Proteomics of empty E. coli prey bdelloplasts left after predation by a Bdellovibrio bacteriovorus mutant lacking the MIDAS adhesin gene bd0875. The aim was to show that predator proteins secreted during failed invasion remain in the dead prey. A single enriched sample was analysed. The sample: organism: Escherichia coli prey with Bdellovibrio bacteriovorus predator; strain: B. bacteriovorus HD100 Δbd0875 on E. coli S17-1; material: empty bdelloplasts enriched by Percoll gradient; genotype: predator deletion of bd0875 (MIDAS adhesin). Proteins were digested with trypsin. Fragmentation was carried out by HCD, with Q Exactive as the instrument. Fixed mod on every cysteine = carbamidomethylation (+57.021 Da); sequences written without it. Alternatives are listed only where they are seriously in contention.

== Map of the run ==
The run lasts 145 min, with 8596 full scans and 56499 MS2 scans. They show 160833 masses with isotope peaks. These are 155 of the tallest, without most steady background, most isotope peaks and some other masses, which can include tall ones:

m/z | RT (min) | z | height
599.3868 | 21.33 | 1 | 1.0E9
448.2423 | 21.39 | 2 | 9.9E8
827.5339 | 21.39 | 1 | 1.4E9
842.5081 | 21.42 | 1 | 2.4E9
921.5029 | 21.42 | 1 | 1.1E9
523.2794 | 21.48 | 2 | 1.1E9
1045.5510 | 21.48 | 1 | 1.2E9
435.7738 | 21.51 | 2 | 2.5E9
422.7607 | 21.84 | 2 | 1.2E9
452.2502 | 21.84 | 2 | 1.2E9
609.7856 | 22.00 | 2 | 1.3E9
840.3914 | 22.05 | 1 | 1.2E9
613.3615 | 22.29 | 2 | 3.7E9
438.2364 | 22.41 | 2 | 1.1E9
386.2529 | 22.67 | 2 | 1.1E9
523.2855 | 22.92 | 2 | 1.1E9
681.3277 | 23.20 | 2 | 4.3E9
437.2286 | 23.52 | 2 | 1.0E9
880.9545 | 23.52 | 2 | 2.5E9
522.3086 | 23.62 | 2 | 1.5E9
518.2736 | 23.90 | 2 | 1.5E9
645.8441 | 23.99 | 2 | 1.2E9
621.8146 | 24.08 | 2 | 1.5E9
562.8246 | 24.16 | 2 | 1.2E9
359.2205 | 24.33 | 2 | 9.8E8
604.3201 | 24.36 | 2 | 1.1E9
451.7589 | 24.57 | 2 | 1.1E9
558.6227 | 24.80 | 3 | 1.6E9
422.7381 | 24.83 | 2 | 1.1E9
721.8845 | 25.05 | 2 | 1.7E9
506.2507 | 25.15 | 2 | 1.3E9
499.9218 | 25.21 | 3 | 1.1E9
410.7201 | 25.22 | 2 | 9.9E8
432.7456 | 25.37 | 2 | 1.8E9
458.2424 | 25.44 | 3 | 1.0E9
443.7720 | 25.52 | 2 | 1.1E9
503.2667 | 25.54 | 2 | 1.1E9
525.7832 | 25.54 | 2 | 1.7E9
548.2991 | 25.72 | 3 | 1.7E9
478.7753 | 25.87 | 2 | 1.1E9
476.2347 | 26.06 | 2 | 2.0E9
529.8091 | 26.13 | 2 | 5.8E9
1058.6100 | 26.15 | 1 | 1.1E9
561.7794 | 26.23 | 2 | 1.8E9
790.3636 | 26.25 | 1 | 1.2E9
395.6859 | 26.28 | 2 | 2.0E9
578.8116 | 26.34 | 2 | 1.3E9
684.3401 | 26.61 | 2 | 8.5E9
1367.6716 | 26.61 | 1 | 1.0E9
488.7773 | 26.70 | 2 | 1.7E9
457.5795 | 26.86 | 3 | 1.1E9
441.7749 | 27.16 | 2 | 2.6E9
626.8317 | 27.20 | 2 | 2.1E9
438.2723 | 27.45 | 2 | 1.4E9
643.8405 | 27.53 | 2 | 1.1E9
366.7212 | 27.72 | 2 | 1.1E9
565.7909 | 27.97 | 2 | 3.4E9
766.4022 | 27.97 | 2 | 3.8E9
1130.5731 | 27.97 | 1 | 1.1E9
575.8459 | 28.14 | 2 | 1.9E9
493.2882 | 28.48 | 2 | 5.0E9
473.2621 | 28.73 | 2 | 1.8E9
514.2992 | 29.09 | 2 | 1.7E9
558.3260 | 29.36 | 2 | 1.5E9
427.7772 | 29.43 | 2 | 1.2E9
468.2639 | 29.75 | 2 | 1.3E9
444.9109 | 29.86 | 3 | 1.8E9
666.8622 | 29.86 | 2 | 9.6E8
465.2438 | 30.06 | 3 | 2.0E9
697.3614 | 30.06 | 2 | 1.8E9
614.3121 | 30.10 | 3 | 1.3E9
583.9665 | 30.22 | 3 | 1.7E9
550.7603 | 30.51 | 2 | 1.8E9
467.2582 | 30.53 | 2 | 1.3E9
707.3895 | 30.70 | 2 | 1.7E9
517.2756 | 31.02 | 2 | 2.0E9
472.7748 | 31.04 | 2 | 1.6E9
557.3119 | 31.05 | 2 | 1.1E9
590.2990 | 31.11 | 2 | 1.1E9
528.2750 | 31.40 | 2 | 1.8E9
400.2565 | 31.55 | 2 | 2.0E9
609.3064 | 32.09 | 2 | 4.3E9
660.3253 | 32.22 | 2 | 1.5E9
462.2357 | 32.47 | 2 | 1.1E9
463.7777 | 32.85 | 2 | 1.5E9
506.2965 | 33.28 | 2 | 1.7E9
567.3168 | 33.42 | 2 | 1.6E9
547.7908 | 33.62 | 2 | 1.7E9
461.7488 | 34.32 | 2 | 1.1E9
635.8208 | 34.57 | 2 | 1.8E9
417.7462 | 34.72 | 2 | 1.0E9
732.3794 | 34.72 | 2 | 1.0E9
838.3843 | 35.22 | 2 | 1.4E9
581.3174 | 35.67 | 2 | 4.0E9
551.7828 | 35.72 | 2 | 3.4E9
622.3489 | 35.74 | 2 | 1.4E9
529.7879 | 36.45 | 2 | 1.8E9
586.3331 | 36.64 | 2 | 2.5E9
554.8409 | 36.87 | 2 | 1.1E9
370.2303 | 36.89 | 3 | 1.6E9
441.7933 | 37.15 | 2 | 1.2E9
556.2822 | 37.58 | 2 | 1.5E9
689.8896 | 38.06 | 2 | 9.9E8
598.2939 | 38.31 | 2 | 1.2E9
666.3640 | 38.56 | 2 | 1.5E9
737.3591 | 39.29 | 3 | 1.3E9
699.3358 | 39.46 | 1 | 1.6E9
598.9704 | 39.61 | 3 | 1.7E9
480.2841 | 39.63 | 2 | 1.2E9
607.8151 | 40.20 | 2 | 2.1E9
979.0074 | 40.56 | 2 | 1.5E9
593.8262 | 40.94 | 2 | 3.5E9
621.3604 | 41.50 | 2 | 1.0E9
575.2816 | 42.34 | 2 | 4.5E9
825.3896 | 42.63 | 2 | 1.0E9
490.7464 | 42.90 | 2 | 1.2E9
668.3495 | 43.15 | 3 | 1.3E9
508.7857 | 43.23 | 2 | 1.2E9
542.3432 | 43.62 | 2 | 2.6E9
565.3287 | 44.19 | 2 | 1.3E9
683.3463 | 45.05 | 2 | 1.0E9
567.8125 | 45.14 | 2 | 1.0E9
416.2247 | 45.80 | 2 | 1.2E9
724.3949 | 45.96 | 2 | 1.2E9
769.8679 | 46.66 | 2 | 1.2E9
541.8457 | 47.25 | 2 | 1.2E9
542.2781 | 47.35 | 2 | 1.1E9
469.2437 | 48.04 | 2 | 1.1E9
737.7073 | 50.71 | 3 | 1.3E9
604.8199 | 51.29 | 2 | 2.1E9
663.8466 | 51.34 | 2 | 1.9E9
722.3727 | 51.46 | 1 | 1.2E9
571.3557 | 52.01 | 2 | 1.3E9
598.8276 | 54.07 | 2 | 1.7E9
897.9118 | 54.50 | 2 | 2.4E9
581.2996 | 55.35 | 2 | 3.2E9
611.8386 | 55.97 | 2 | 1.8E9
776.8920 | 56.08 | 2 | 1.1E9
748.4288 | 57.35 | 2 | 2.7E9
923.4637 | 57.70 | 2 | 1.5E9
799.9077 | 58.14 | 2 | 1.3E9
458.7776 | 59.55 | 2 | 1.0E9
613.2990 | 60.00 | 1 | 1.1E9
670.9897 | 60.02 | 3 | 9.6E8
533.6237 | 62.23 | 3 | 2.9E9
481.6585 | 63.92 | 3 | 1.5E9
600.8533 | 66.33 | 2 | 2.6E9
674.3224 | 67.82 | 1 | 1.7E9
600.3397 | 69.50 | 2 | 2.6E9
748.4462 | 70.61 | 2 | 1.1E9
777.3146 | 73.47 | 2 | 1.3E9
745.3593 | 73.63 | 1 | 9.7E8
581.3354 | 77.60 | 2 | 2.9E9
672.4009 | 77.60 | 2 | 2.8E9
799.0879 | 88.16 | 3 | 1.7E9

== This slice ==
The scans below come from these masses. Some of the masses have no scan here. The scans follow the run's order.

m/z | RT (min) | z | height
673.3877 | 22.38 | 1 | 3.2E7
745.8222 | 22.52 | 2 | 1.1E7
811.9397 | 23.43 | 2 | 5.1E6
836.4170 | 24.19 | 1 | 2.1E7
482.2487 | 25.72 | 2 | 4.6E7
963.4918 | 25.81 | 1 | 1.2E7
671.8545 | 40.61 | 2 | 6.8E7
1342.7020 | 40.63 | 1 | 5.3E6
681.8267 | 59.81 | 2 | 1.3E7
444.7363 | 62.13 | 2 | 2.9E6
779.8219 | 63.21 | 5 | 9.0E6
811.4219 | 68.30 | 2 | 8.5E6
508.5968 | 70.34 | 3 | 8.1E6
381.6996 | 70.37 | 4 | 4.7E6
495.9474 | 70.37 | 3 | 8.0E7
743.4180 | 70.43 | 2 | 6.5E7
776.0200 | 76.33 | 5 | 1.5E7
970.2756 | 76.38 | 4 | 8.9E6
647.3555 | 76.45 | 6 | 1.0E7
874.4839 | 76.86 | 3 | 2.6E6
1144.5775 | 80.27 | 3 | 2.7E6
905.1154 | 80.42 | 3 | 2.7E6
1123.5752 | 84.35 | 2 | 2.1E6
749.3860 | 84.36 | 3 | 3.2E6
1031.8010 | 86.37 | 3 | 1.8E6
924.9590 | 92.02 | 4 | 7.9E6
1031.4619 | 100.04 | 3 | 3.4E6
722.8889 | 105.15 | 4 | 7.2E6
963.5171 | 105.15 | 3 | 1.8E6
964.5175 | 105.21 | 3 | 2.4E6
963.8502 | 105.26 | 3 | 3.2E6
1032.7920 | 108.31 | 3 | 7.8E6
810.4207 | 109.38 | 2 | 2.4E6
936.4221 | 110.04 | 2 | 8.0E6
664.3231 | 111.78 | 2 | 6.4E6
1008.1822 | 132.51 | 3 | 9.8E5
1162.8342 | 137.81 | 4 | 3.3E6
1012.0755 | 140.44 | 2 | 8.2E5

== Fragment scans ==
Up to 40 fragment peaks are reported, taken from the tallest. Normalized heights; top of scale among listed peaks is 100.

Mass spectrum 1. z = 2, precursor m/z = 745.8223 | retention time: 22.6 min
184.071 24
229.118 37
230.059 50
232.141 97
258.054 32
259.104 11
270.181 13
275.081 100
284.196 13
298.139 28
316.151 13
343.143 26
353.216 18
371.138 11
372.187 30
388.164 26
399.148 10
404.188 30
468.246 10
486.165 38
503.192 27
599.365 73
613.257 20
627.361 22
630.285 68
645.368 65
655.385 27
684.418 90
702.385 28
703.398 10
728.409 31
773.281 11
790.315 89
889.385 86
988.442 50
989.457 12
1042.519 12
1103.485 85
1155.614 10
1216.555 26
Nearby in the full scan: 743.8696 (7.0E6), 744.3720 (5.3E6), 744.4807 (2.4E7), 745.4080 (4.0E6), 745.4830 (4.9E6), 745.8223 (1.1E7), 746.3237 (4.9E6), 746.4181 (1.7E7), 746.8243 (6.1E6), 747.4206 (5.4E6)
What it could be:
* CNIDVVCPEGDGR (0.99)
Peak identities:
y2 232.141
y4 404.188
y6 630.285
y7 790.315
y8 889.385
y9 988.442
y10 1103.485
y11 1216.555
b2 275.081
b3 388.164
b4 503.192
y6-NH3 613.257
y7-NH3 773.281
b2-NH3 258.054
b3-NH3 371.138
b4-NH3 486.165
int. ID 229.118

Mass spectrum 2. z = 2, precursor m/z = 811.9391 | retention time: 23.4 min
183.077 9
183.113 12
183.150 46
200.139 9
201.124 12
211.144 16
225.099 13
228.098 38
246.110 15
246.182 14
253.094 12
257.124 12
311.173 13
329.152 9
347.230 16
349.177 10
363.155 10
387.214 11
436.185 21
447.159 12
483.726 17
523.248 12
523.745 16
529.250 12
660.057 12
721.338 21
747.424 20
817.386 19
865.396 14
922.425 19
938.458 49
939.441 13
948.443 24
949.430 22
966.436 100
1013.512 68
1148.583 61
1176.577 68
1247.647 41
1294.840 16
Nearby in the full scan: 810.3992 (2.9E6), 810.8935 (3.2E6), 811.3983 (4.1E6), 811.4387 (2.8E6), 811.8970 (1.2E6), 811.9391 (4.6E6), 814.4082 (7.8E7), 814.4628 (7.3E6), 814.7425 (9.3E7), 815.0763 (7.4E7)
What it could be:
* RWYSQSGTPIVTVK via the M+1 peak (0.80)
Peak identities:
y2 246.182
y3 347.230
b5 721.338
b7 865.396
b8 966.436
b8++ 483.726
b10 1176.577
b8-H2O 948.443
b8-NH3 949.430
b9-H2O++ 523.248
b9-NH3++ 523.745
a10 1148.583
int. SGT-H2O 228.098
int. SGT 246.110

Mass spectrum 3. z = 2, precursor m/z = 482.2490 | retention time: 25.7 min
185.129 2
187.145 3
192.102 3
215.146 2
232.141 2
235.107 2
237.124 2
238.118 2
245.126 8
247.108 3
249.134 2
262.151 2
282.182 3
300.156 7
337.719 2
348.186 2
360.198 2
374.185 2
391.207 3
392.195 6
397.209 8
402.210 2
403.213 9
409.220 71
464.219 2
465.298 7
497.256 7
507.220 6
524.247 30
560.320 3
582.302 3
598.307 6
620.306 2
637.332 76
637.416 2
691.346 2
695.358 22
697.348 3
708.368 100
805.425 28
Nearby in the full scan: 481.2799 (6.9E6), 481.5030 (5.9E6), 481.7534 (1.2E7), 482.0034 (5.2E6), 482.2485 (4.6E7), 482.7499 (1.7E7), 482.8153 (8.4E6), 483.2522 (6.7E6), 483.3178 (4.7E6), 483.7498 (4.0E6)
What it could be:
* SAPALDFSR (0.99)
Peak identities:
y2 262.151
y3 409.220
y4 524.247
y5 637.332
y6 708.368
y7 805.425
y7++ 403.213
y2-NH3 245.126
y3-H2O 391.207
y3-NH3 392.195
y4-NH3 507.220
y5-NH3 620.306
y6-NH3 691.346
b3-H2O 238.118
int. AL 185.129
int. FS 235.107
int. PAL 282.182
int. ALD 300.156
int. PALD 397.209

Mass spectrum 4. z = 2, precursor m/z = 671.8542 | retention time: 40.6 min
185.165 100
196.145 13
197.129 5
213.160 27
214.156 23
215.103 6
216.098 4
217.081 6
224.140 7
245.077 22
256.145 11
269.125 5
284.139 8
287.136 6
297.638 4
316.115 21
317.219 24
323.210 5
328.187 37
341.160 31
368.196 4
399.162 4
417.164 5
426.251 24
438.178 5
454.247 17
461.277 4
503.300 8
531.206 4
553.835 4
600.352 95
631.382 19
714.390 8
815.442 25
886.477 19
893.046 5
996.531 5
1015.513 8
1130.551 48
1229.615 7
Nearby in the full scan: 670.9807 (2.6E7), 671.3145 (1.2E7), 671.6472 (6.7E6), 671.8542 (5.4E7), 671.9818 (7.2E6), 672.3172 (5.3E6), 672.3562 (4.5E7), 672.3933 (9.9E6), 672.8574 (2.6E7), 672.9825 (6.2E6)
What it could be:
* IVDEATNPWGIK (0.99)
Peak identities:
y3 317.219
y4 503.300
y5 600.352
y6 714.390
y7 815.442
y8 886.477
y9 1015.513
y10 1130.551
y11 1229.615
b2 213.160
b3 328.187
a2 185.165
int. VD 215.103
int. TN 216.098
int. DE-CO 217.081
int. DE 245.077
int. PW-CO 256.145
int. ATN-H2O 269.125
int. PW 284.139
int. ATN 287.136
int. DEA 316.115
int. PWG 341.160
int. DEAT 417.164
int. PWGI 454.247

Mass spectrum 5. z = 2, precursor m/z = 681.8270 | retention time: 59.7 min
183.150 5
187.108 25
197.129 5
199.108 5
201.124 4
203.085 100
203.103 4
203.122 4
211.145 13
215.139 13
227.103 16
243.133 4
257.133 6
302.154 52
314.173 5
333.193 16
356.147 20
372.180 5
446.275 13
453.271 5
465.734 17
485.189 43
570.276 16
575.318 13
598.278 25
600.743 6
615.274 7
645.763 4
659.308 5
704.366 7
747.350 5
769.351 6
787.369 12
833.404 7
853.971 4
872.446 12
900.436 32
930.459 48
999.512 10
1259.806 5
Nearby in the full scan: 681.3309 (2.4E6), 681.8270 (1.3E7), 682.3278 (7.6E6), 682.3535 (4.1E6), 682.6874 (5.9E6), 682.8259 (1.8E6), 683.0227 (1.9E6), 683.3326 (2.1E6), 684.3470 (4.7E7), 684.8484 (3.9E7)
What it could be:
* MAVMPEEELWK (0.99)
Peak identities:
y2 333.193
y3 446.275
y4 575.318
y5 704.366
y6 833.404
y7 930.459
y7++ 465.734
b2 203.085
b3 302.154
int. PE-CO 199.108
int. EL-CO 215.139
int. PE 227.103
int. EL 243.133
int. PEE 356.147
int. EEL 372.180
int. PEEE 485.189

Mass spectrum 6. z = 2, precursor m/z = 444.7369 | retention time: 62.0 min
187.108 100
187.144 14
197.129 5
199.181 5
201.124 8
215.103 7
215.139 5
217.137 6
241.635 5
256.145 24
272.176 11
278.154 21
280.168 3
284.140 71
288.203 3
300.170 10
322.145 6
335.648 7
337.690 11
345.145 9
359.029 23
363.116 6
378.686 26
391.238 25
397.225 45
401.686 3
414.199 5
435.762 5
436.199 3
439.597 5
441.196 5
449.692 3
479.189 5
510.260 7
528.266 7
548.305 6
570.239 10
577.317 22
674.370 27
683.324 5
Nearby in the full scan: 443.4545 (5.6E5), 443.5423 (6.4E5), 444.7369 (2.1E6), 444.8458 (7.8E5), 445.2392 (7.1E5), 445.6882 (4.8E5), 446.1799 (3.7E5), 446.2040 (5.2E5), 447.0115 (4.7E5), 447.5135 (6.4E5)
What it could be:
* DVPWLMK (0.90)
Peak identities:
y2 278.154
y3 391.238
y4 577.317
y5 674.370
y5++ 337.690
b2 215.103
a2 187.108
int. PWL 397.225
int. PWLM 528.266

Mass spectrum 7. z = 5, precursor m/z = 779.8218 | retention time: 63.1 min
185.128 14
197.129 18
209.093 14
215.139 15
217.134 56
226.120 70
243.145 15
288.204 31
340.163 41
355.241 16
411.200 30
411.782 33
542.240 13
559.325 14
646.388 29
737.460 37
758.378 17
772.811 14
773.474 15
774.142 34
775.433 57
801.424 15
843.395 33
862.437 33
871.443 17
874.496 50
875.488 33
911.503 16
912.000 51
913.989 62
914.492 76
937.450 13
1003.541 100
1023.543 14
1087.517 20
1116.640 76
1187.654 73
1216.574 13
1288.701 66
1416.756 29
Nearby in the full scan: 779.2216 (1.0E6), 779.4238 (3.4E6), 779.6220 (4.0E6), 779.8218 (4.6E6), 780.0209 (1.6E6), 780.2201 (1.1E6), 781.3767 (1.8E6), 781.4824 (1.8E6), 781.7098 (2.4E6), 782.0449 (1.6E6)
What it could be:
* NKKPVVALESTIISHGM[Oxidation]PFPQNAQTAIEVEETIRK via the M+3 peak (0.90)
Peak identities:
y5 646.388
y6 775.433
y7 874.496
y8 1003.541
y9 1116.640
y10 1187.654
y11 1288.701
y12 1416.756
y14++ 801.424
y16++ 913.989
y23+++ 871.443
b2 243.145
b7 737.460
b17++ 911.503
b2-NH3 226.120
int. AL 185.128
int. PV 197.129
int. TI 215.139
int. PQN 340.163
int. PQNA 411.200
b17++ 13C 912.000
y16++ 13C 914.492

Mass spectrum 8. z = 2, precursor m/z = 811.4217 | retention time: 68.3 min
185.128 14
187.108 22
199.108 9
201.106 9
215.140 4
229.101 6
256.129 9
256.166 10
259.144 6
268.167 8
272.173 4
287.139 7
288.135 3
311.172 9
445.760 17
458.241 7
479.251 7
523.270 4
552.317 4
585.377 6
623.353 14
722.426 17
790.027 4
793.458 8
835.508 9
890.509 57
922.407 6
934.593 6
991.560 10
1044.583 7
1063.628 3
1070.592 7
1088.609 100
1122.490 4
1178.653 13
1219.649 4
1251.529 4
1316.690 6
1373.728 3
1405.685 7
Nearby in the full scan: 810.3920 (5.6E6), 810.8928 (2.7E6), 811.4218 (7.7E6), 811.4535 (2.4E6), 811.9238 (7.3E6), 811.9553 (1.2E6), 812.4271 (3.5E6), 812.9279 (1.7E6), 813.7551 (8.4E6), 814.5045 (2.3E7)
What it could be:
* FTGPMPTPAVAYLTR (0.99)
Peak identities:
y4 552.317
y5 623.353
y6 722.426
y7 793.458
y8 890.509
y8++ 445.760
y9 991.560
y10 1088.609
y11 1219.649
y12 1316.690
y13 1373.728
y2-NH3 259.144
y10-H2O 1070.592
b3-H2O 288.135
int. PT 199.108
int. PM-CO 201.106
int. LT 215.140
int. PM 229.101
int. TGP 256.129
int. PAV 268.167

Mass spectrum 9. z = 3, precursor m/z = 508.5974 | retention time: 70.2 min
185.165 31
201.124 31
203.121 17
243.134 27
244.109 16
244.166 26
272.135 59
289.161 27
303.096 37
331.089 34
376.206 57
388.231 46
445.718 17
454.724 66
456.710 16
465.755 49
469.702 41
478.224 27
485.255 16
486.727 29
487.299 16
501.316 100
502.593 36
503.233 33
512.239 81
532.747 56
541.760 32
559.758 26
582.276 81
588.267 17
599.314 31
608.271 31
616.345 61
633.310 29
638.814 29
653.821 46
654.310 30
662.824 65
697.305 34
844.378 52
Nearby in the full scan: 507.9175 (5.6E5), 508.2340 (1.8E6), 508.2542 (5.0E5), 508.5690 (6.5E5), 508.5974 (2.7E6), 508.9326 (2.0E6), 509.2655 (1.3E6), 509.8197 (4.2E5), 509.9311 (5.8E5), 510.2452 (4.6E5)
What it could be:
* AKLESLVEDLVNR with a calcium ion in place of two protons (+37.947 Da); the site is not settled (0.90)
Peak identities:
y2 289.161
y3 388.231
y4 501.316
y5 616.345
y9++ 541.760
y11++ 662.824
b8++ 454.724
b9++ 512.239
y2-NH3 272.135
y5-NH3 599.314
y11-H2O++ 653.821
y11-NH3++ 654.310
b8-H2O++ 445.718
b9-H2O++ 503.233
p-H2O+++ 502.593
int. SL 201.124
int. LE 243.134

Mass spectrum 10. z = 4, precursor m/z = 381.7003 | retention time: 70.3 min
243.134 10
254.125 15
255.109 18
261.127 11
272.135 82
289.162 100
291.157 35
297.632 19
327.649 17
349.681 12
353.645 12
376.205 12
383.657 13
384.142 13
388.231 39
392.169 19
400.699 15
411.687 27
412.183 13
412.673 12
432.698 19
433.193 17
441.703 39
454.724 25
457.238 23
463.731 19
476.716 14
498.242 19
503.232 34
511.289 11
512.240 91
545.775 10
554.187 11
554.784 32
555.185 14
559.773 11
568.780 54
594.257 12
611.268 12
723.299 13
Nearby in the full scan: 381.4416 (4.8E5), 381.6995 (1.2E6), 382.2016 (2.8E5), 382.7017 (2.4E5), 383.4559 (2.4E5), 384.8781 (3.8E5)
Same neutral mass as scan 9, at another charge and at about the same time. A modification may sit on another residue here, which would move the fragments between the two sites. The peaks in common include that scan's b9++, y2 and y3.
What it could be:
* AKLESLVEDLVNR + a calcium ion in place of two protons (+37.947 Da) (site open) (0.90)
Peak identities:
y2 289.162
y3 388.231
y5++ 327.649
y6++ 392.169
y7++ 441.703
y8++ 498.242
b9++ 512.240
b10++ 568.780
y2-NH3 272.135
y6-NH3++ 383.657
y7-H2O++ 432.698
y7-NH3++ 433.193
b5-H2O 511.289
b9-H2O++ 503.232
b10-H2O++ 559.773
int. LE 243.134

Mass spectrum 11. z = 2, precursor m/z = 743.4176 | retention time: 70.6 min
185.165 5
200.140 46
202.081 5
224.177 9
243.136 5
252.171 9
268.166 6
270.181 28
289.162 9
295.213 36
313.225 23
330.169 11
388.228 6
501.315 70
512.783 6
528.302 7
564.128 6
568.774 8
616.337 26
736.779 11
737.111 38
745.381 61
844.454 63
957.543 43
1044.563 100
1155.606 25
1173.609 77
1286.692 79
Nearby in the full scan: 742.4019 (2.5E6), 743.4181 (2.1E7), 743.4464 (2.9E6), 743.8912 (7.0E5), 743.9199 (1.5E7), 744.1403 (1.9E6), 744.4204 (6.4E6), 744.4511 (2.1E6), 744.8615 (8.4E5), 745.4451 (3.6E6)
Relative to scan 9, this peptide measures about 37.95 Da lighter. The peaks in common include that scan's y2, y3, y4 and y5.
What it could be:
* AKLESLVEDLVNR (0.99)
Peak identities:
y2 289.162
y3 388.228
y4 501.315
y5 616.337
y6 745.381
y7 844.454
y8 957.543
y9 1044.563
y10 1173.609
y11 1286.692
b2 200.140
b3 313.225
y10-H2O 1155.606
b3-H2O 295.213

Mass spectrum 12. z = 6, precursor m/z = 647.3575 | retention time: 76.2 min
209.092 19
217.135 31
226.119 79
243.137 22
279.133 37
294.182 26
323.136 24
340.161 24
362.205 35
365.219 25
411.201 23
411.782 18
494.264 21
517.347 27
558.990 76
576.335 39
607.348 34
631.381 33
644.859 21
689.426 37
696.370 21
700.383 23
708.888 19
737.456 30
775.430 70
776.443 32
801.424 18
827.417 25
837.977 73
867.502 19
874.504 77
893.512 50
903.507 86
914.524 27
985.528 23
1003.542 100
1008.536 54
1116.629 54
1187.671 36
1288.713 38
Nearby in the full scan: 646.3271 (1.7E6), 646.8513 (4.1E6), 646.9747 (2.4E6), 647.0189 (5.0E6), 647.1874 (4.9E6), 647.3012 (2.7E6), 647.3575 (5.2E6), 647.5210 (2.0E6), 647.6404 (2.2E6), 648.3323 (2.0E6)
What it could be:
* NKKPVVALESTIISHGMPFPQNAQTAIEVEETIRK via the M+3 peak (0.85)
Peak identities:
y4 517.347
y6 775.430
y7 874.504
y8 1003.542
y9 1116.629
y10 1187.671
y11 1288.713
y11++ 644.859
y12++ 708.888
y14++ 801.424
b16++ 837.977
b16+++ 558.990
b17++ 903.507
y8-H2O 985.528
y12-NH3++ 700.383
b2-NH3 226.119
int. PQN 340.161
int. PQNA 411.201

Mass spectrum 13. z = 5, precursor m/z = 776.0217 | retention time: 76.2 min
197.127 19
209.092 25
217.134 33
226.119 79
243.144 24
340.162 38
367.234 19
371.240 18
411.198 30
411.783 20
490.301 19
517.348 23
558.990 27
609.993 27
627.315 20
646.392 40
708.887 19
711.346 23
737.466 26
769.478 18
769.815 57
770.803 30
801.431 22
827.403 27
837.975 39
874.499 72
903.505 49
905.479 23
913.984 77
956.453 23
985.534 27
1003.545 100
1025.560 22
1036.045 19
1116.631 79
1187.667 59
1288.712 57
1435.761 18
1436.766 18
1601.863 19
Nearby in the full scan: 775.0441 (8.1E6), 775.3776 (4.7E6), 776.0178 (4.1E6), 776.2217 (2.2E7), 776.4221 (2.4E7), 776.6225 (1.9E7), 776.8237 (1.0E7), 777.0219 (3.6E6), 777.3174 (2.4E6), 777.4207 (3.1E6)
What it could be:
* NKKPVVALESTIISHGMPFPQNAQTAIEVEETIRK (0.90)
Peak identities:
y4 517.348
y5 646.392
y7 874.499
y8 1003.545
y9 1116.631
y10 1187.667
y11 1288.712
y12++ 708.887
y14 1601.863
y14++ 801.431
y16++ 913.984
y18++ 1036.045
b2 243.144
b3 371.240
b7 737.466
b9++ 490.301
b16++ 837.975
b16+++ 558.990
b17++ 903.505
b19++ 1025.560
y8-H2O 985.534
y16-NH3++ 905.479
b2-NH3 226.119
int. PV 197.127
int. PQN 340.162
int. PVVA 367.234
int. PQNA 411.198

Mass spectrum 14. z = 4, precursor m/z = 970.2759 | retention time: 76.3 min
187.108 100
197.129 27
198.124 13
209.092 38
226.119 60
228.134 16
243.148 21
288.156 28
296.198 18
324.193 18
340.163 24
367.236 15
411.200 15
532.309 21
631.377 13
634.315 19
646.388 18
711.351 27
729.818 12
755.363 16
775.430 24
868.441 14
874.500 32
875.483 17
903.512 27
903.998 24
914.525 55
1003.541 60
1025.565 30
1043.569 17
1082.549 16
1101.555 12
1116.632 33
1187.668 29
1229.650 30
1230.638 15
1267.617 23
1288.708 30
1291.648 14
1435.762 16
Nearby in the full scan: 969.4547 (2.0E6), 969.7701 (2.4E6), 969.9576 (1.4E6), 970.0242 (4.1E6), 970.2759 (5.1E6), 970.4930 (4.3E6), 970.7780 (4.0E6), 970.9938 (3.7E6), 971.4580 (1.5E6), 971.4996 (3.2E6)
What it could be:
* NKKPVVALESTIISHGMPFPQNAQTAIEVEETIRK via the M+2 peak (0.85)
Peak identities:
y5 646.388
y6 775.430
y7 874.500
y8 1003.541
y9 1116.632
y10 1187.668
y11 1288.708
y19++ 1101.555
b2 243.148
b17++ 903.512
b19++ 1025.565
b23++ 1230.638
b2-NH3 226.119
int. PVV 296.198
int. PQN 340.163
int. PVVA 367.236
int. PQNA 411.200

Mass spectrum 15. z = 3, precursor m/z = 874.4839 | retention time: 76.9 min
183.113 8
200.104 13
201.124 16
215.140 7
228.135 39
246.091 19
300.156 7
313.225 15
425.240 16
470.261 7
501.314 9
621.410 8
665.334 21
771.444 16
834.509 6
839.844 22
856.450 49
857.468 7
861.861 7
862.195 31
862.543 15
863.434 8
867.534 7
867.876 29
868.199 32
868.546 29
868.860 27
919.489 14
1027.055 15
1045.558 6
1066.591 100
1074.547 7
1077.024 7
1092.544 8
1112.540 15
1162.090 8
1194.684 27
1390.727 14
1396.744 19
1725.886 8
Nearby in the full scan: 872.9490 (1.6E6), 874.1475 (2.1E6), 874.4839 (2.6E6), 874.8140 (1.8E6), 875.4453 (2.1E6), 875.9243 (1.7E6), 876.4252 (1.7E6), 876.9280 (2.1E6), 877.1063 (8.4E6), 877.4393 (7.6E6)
What it could be:
* AVGIEVTLLAQESDKPLPEEAALAR via the M+1 peak (0.80)
* AVGIEVTLLAQ[Deamidated]ESDKPLPEEAALAR (0.05)
Deamidation and a 13C precursor both add about 1 Da.
Peak identities under the best match:
y5 501.314
y8 856.450
y10 1066.591
y11 1194.684
y13 1396.744
y17++ 919.489
b3 228.135
b5 470.261
int. GIE 300.156

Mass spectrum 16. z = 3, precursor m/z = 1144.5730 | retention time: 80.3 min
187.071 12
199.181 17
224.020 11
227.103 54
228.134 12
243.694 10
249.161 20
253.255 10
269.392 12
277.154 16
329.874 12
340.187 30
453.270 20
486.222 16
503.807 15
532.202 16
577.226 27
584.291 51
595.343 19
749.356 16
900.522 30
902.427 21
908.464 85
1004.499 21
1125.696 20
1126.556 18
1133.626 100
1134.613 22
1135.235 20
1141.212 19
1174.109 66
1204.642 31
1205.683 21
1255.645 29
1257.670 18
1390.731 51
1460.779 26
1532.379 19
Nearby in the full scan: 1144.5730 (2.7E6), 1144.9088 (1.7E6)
What it could be:
* TADGSYVNLYPELLAAYEAGQAPKPNIHGNTR via the M+1 peak (0.55)
Peak identities:
y5 584.291
y8 908.464
y10 1133.626
y11 1204.642
y14 1460.779
y22++ 1174.109
y23++ 1255.645
y6-H2O++ 340.187
b6-H2O 577.226
int. AD 187.071
int. PE 227.103
int. NL 228.134
int. LY-CO 249.161
int. LY 277.154
int. PELL 453.270
int. PELLAA 595.343

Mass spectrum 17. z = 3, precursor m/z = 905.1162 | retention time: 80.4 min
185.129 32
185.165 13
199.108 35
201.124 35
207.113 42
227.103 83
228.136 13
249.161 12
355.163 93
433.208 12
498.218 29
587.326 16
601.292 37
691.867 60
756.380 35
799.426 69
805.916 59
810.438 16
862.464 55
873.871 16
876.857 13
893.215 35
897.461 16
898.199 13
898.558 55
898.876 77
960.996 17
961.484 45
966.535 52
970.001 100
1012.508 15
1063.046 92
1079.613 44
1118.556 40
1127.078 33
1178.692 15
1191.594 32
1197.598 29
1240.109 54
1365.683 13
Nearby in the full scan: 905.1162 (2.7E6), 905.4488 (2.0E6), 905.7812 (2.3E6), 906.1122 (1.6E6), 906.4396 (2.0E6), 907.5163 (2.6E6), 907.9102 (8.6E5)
What it could be:
* AYPEQWQSIVEANNQRPPMWLR (0.90)
Peak identities:
y6 799.426
y11++ 691.867
y12++ 756.380
y13++ 805.916
y14++ 862.464
y16++ 970.001
y17++ 1063.046
y18++ 1127.078
y19++ 1191.594
y20++ 1240.109
y11-NH3 1365.683
y15-NH3++ 897.461
y16-H2O++ 960.996
y16-NH3++ 961.484
y18-NH3++ 1118.556
a2 207.113
int. PE-CO 199.108
int. SI 201.124
int. PE 227.103
int. PEQ 355.163

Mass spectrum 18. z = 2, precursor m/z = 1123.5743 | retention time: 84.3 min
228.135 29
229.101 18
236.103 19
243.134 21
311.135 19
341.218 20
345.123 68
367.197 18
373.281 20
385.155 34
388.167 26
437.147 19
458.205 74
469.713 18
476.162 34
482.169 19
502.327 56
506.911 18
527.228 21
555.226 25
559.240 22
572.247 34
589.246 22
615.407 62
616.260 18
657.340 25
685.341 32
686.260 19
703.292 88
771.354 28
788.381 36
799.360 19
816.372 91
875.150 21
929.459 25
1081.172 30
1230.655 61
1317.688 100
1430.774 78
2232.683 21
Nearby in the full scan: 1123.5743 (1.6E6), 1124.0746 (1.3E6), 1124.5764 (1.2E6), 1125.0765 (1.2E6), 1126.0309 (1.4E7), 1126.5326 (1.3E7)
What it could be:
* MPSCINIISGPSSTADIELIK (0.99)
Peak identities:
y3 373.281
y4 502.327
y5 615.407
y12 1230.655
y13 1317.688
y14 1430.774
b2 229.101
b4 476.162
b5 589.246
b6 703.292
b7 816.372
b8 929.459
b6-NH3 686.260
a7 788.381
int. IN 228.135
int. IE 243.134
int. INI 341.218
int. PSC 345.123
int. CIN 388.167
int. PSCI 458.205
int. PSSTAD 559.240
int. PSCIN 572.247

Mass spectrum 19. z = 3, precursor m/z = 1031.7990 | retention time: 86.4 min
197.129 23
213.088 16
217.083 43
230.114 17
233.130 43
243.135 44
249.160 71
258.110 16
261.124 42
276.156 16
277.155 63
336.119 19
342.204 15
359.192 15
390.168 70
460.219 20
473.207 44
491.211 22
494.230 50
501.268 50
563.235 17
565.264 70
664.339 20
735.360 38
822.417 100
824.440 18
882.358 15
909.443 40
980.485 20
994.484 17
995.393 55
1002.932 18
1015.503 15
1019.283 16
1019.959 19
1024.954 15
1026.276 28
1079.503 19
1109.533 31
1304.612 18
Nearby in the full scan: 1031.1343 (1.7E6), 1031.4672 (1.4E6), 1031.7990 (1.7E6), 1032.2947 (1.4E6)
What it could be:
* MGTMDPTFNPVITDDSAAFSEQAVAAM[Oxidation]EK via the M+3 peak (0.90)
Peak identities:
y2 276.156
y4 494.230
y5 565.264
y6 664.339
y7 735.360
y10 1079.503
b9 995.393
b12 1304.612
y3-CH4SO 359.192
y5-CH4SO 501.268
y10-CH4SO 1015.503
int. SAA 230.114
int. PTFN 460.219

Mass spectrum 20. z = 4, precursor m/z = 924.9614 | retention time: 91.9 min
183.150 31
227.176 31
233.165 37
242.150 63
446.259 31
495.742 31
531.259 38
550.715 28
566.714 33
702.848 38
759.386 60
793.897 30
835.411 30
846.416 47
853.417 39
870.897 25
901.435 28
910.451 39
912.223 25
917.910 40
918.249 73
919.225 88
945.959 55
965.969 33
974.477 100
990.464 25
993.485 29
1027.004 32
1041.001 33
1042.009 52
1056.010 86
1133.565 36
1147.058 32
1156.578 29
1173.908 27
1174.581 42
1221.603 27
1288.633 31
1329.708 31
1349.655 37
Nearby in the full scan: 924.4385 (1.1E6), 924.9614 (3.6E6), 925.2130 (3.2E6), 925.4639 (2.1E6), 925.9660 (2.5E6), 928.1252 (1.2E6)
What it could be:
* RISEETHHALTELSTNAGYPITETLSGSGDLGQVL (0.90)
Peak identities:
b7 853.417
b8 990.464
b8++ 495.742
b9++ 531.259
b10 1174.581
b12++ 702.848
b13++ 759.386
b16++ 910.451
b17++ 945.959
b18++ 974.477
b19++ 1056.010
b7-H2O 835.411
b10-H2O 1156.578
b14-H2O++ 793.897
b16-H2O++ 901.435
b18-NH3++ 965.969

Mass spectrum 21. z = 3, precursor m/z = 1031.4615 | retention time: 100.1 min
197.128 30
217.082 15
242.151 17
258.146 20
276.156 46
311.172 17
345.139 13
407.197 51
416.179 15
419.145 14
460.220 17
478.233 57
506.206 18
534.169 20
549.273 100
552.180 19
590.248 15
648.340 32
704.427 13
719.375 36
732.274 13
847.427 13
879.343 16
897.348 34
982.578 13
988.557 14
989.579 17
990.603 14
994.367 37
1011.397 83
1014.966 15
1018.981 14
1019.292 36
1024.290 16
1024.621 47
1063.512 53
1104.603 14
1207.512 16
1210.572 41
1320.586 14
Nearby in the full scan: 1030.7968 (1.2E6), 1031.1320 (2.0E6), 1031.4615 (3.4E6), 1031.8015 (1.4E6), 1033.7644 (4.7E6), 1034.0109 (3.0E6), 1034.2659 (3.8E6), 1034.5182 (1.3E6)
What it could be:
* M[Oxidation]GTMDPTFNPVITDDSAAFSEQAVAAMEK via the M+2 peak (0.70)
* MGTM[Oxidation]DPTFNPVITDDSAAFSEQAVAAMEK via the M+2 peak (0.25)
Localization is not certain.
Peak identities under the best match:
y2 276.156
y3 407.197
y4 478.233
y5 549.273
y6 648.340
y7 719.375
y8 847.427
y10 1063.512
y11 1210.572
b5 552.180
b8 897.348
b9 1011.397
b11 1207.512
b12 1320.586
y2-H2O 258.146
y4-H2O 460.220
b4-H2O 419.145
b5-H2O 534.169
b7-H2O 732.274
b8-H2O 879.343
b9-NH3 994.367
int. PV 197.128
int. TD 217.082
int. AVA 242.151
int. NPV 311.172
int. SEQ 345.139
int. SEQA 416.179

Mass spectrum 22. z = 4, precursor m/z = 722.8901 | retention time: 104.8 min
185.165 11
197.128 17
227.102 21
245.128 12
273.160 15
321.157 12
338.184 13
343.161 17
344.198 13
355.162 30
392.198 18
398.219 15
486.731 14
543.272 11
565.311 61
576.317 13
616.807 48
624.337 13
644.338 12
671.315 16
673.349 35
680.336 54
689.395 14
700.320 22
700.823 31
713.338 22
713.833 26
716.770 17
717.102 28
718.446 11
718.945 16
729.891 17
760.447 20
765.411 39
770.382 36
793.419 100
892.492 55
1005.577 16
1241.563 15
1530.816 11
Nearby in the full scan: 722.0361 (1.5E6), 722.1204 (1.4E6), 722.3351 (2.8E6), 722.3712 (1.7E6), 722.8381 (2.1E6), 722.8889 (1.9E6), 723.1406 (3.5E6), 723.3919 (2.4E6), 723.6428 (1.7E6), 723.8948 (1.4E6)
What it could be:
* LFHSDAVPIDHLIAPEQLVIDNIYR (0.99)
Peak identities:
y2 338.184
y4 565.311
y5 680.336
y6 793.419
y7 892.492
y8 1005.577
b3 398.219
b6 671.315
b7 770.382
b11++ 616.807
b12++ 673.349
b13++ 729.891
b14++ 765.411
y2-NH3 321.157
int. VP 197.128
int. PE 227.102
int. IDN 343.161
int. PEQ 355.162
int. PIDHL 576.317
int. PIDHLI 689.395

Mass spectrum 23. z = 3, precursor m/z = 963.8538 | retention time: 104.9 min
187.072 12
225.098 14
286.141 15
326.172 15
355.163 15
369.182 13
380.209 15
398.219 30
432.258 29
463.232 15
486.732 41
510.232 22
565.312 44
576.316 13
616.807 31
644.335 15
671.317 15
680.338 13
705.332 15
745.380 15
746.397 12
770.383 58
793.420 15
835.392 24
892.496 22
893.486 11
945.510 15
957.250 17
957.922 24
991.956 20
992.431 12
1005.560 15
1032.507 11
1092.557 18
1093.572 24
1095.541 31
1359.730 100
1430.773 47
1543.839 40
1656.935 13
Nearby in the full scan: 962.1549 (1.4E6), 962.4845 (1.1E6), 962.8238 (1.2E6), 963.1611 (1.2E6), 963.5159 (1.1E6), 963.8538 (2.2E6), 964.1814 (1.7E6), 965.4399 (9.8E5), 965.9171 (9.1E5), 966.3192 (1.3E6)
What it could be:
* LFHSDAVPIDHLIAPEQLVIDNIYR via the M+1 peak (0.99)
Peak identities:
y4 565.312
y5 680.338
y6 793.420
y7 892.496
y11 1359.730
y12 1430.773
y13 1543.839
y14 1656.935
b3 398.219
b6 671.317
b7 770.383
b10 1095.541
b11++ 616.807
b3-H2O 380.209
int. DA 187.072
int. HS 225.098
int. DAV 286.141
int. PID 326.172
int. PEQ 355.163
int. PIDH 463.232
int. PIDHL 576.316

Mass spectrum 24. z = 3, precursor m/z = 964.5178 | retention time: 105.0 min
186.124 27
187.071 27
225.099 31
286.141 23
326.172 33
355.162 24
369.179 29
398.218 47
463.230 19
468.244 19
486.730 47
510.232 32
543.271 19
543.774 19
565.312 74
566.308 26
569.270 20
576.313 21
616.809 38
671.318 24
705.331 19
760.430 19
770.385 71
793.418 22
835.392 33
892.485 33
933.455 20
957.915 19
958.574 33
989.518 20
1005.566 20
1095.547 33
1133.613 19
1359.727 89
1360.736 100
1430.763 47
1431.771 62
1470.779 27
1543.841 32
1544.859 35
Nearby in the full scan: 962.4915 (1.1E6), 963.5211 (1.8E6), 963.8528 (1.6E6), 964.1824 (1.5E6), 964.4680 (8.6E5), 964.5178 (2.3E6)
What it could be:
* LFHSDAVPIDHLIAPEQLVIDNIYR via the M+3 peak (0.99)
Peak identities:
y4 565.312
y6 793.418
y7 892.485
y8 1005.566
y9 1133.613
y11 1359.727
y12 1430.763
y13 1543.841
b3 398.218
b6 671.318
b7 770.385
b10 1095.547
b11++ 616.809
int. DA 187.071
int. HS 225.099
int. DAV 286.141
int. PID 326.172
int. PEQ 355.162
int. PIDH 463.230
int. PEQL 468.244
int. PIDHL 576.313
y11 13C 1360.736
y12 13C 1431.771

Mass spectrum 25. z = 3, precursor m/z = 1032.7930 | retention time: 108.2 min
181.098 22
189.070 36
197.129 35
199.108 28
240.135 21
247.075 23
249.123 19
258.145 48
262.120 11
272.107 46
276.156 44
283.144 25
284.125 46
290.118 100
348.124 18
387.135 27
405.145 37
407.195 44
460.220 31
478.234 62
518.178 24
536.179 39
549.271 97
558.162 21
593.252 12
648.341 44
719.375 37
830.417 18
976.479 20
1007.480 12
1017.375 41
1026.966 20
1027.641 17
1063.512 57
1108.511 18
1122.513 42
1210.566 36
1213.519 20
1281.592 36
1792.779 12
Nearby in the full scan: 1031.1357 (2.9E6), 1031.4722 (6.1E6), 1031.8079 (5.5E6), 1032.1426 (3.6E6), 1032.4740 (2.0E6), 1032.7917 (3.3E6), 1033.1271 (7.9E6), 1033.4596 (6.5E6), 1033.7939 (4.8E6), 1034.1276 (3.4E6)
What it could be:
* MGTMDPTFNPVITDDSAAFSEQAVAAMEK, carrying a sodium ion in place of a proton (+21.982 Da) at an undetermined site (0.90)
Peak identities:
y2 276.156
y3 407.195
y4 478.234
y5 549.271
y6 648.341
y7 719.375
y9 976.479
y10 1063.512
y11 1210.566
y17 1792.779
y21++ 1108.511
b2 189.070
b3 290.118
b5 536.179
y2-H2O 258.145
y4-H2O 460.220
y8-NH3 830.417
b3-H2O 272.107
b5-H2O 518.178
a3 262.120
int. PT-H2O 181.098
int. PV 197.129
int. PT 199.108
int. MD 247.075
int. TF 249.123
int. TMD 348.124
int. GTMD 405.145

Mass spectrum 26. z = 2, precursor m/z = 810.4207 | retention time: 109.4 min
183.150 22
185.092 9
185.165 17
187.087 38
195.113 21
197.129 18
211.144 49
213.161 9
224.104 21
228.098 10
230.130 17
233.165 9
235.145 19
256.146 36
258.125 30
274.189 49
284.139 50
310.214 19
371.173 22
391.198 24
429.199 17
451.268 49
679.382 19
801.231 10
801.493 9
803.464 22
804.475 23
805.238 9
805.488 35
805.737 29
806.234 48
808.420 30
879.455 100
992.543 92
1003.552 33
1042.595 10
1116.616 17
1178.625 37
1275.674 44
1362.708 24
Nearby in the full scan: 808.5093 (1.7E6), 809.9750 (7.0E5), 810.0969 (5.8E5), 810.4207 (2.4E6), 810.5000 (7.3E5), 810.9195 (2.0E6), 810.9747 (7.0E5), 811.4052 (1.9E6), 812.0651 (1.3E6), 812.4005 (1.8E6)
What it could be:
* AWSPWIAELDIYR (0.90)
Peak identities:
y3 451.268
y5 679.382
y6 808.420
y7 879.455
y8 992.543
y9 1178.625
y10 1275.674
y11 1362.708
b2 258.125
a2 230.130
int. WSP 371.173
int. AELD 429.199

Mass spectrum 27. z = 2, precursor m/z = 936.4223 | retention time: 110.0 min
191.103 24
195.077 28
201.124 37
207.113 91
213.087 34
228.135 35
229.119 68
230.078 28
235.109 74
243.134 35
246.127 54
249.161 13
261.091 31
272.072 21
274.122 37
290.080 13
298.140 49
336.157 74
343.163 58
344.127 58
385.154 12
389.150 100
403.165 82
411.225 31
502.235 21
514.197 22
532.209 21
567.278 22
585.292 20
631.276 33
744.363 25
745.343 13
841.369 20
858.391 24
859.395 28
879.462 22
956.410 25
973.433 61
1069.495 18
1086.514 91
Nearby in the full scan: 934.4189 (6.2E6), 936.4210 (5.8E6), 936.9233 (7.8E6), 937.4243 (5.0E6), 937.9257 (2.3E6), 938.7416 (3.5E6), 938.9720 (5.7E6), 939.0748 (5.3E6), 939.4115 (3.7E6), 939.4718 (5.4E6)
What it could be:
* VECLELDNLMETAYAT (0.99)
Peak identities:
y2 191.103
b2 229.119
b3 389.150
b4 502.235
b5 631.276
b6 744.363
b7 859.395
b8 973.433
b9 1086.514
y3-H2O 336.157
b8-NH3 956.410
b9-NH3 1069.495
a2 201.124
int. AY-CO 207.113
int. NL 228.135
int. DN 230.078
int. AY 235.109
int. LE 243.134
int. CL-CO 246.127
int. ME 261.091
int. EC-H2O 272.072
int. CL 274.122
int. EC 290.080
int. LDN 343.163
int. ECL-H2O 385.154
int. ECL 403.165
int. ECLE 532.209

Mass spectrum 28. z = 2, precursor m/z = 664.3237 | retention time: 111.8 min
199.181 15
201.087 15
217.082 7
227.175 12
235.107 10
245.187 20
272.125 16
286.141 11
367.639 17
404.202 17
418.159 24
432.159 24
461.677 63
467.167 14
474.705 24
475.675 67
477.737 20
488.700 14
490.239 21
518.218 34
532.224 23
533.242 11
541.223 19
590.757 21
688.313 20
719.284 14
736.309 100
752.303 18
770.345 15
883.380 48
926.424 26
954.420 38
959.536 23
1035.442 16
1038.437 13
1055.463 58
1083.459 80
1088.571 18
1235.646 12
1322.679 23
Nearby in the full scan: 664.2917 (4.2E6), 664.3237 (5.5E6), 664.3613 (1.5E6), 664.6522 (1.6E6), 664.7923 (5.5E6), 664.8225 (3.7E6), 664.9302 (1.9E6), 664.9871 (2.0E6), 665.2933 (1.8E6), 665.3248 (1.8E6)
What it could be:
* RGFEMDFAELL (0.99)
Peak identities:
y2 245.187
b4 490.239
b6 736.309
b7 883.380
b8 954.420
b9 1083.459
y2-H2O 227.175
b6-NH3 719.284
a8 926.424
a9 1055.463

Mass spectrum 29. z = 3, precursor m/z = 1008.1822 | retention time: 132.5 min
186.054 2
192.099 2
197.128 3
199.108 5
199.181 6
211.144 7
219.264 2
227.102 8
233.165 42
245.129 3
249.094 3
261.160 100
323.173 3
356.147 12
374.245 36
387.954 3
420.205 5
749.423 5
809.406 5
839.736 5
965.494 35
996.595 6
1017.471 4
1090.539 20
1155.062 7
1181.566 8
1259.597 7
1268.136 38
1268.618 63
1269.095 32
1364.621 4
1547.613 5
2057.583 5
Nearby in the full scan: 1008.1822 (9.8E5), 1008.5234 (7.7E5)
What it could be:
* LFLIPEEYSPPQVLVDTDRFLEMNR via the M+1 peak (0.85)
Peak identities:
y3 420.205
y6 809.406
y7 965.494
y9 1181.566
y18++ 1090.539
y19++ 1155.062
y21++ 1268.136
b2 261.160
b3 374.245
y21-NH3++ 1259.597
a2 233.165
int. PE-CO 199.108
int. IP 211.144
int. PE 227.102
int. PPQ 323.173
int. PEE 356.147

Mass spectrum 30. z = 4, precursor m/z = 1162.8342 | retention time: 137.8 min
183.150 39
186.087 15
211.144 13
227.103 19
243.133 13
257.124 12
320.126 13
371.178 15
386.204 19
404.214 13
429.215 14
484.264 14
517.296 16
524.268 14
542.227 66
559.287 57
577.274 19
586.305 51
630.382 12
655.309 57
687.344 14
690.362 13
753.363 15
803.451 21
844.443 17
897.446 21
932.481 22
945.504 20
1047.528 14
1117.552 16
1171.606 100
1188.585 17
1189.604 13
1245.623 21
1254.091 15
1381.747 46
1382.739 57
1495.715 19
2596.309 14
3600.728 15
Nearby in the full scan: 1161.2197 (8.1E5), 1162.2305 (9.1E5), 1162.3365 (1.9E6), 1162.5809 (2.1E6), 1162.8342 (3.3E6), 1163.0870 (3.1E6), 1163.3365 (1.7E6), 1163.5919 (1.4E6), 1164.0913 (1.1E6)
What it could be:
* YREQLLENAVGQMVCTIDIHHPCLLLYPLPEWEIIEQK (0.90)
Peak identities:
y3 404.214
y4 517.296
y5 630.382
y7 945.504
y9 1171.606
y9++ 586.305
y11 1381.747
b4 577.274
b5 690.362
b6 803.451
b7 932.481
b9 1117.552
b9++ 559.287
y3-H2O 386.204
b21-H2O++ 1245.623
int. PL-CO 183.150
int. NA 186.087
int. PL 211.144
int. PE 227.103
int. LE 243.133
int. PCL 371.178
int. WEI 429.215
int. PEWE 542.227
int. PEWEI 655.309
y11 13C 1382.739

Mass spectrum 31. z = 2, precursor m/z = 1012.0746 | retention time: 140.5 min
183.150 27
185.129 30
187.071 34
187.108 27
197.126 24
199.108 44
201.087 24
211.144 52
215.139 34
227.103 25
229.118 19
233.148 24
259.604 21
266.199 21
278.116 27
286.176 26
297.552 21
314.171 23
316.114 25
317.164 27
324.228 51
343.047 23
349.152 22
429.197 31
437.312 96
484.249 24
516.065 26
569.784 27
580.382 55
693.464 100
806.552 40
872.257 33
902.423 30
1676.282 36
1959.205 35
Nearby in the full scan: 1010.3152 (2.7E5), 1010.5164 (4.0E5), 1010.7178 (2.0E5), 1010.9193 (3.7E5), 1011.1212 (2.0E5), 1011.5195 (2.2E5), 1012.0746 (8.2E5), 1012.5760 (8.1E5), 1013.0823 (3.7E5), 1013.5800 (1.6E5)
What it could be: not identified

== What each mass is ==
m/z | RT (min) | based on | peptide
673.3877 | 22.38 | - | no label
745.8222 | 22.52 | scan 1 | CNIDVVCPEGDGR
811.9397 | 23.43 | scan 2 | RWYSQSGTPIVTVK via the M+1 peak (uncertain)
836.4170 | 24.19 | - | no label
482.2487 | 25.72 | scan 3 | SAPALDFSR
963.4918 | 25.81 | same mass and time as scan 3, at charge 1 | SAPALDFSR
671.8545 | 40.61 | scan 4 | IVDEATNPWGIK
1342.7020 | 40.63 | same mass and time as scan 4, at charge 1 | IVDEATNPWGIK
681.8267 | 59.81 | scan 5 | MAVMPEEELWK
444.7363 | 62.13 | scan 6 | DVPWLMK
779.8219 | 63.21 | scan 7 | NKKPVVALESTIISHGM[Oxidation]PFPQNAQTAIEVEETIRK via the M+3 peak
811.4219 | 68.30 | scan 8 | FTGPMPTPAVAYLTR
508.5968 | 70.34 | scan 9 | AKLESLVEDLVNR + a calcium ion in place of two protons (+37.947 Da) (site open)
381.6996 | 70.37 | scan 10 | AKLESLVEDLVNR with a calcium ion in place of two protons (+37.947 Da); the site is not settled
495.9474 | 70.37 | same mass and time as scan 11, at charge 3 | AKLESLVEDLVNR
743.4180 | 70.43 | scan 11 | AKLESLVEDLVNR
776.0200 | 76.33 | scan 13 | NKKPVVALESTIISHGMPFPQNAQTAIEVEETIRK
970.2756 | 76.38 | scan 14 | NKKPVVALESTIISHGMPFPQNAQTAIEVEETIRK via the M+2 peak
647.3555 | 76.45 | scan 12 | NKKPVVALESTIISHGMPFPQNAQTAIEVEETIRK via the M+3 peak
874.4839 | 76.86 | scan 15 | AVGIEVTLLAQESDKPLPEEAALAR via the M+1 peak (uncertain)
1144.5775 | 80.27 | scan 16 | TADGSYVNLYPELLAAYEAGQAPKPNIHGNTR via the M+1 peak (uncertain)
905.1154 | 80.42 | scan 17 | AYPEQWQSIVEANNQRPPMWLR
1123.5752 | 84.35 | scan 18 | MPSCINIISGPSSTADIELIK
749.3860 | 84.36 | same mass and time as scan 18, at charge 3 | MPSCINIISGPSSTADIELIK
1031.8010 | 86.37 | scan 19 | MGTMDPTFNPVITDDSAAFSEQAVAAM[Oxidation]EK via the M+3 peak
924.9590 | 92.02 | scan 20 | RISEETHHALTELSTNAGYPITETLSGSGDLGQVL
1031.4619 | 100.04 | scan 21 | M[Oxidation]GTMDPTFNPVITDDSAAFSEQAVAAMEK via the M+2 peak (site uncertain)
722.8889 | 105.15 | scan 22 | LFHSDAVPIDHLIAPEQLVIDNIYR
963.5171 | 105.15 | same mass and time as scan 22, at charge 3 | LFHSDAVPIDHLIAPEQLVIDNIYR
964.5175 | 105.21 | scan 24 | LFHSDAVPIDHLIAPEQLVIDNIYR via the M+3 peak
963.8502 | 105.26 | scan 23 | LFHSDAVPIDHLIAPEQLVIDNIYR via the M+1 peak
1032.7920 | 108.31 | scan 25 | MGTMDPTFNPVITDDSAAFSEQAVAAMEK plus a sodium ion in place of a proton (+21.982 Da), site not determined
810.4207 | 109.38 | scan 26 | AWSPWIAELDIYR
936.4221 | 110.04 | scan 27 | VECLELDNLMETAYAT
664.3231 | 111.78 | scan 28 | RGFEMDFAELL
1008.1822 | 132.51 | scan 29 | LFLIPEEYSPPQVLVDTDRFLEMNR via the M+1 peak
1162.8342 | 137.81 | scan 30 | YREQLLENAVGQMVCTIDIHHPCLLLYPLPEWEIIEQK
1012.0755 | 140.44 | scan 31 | no label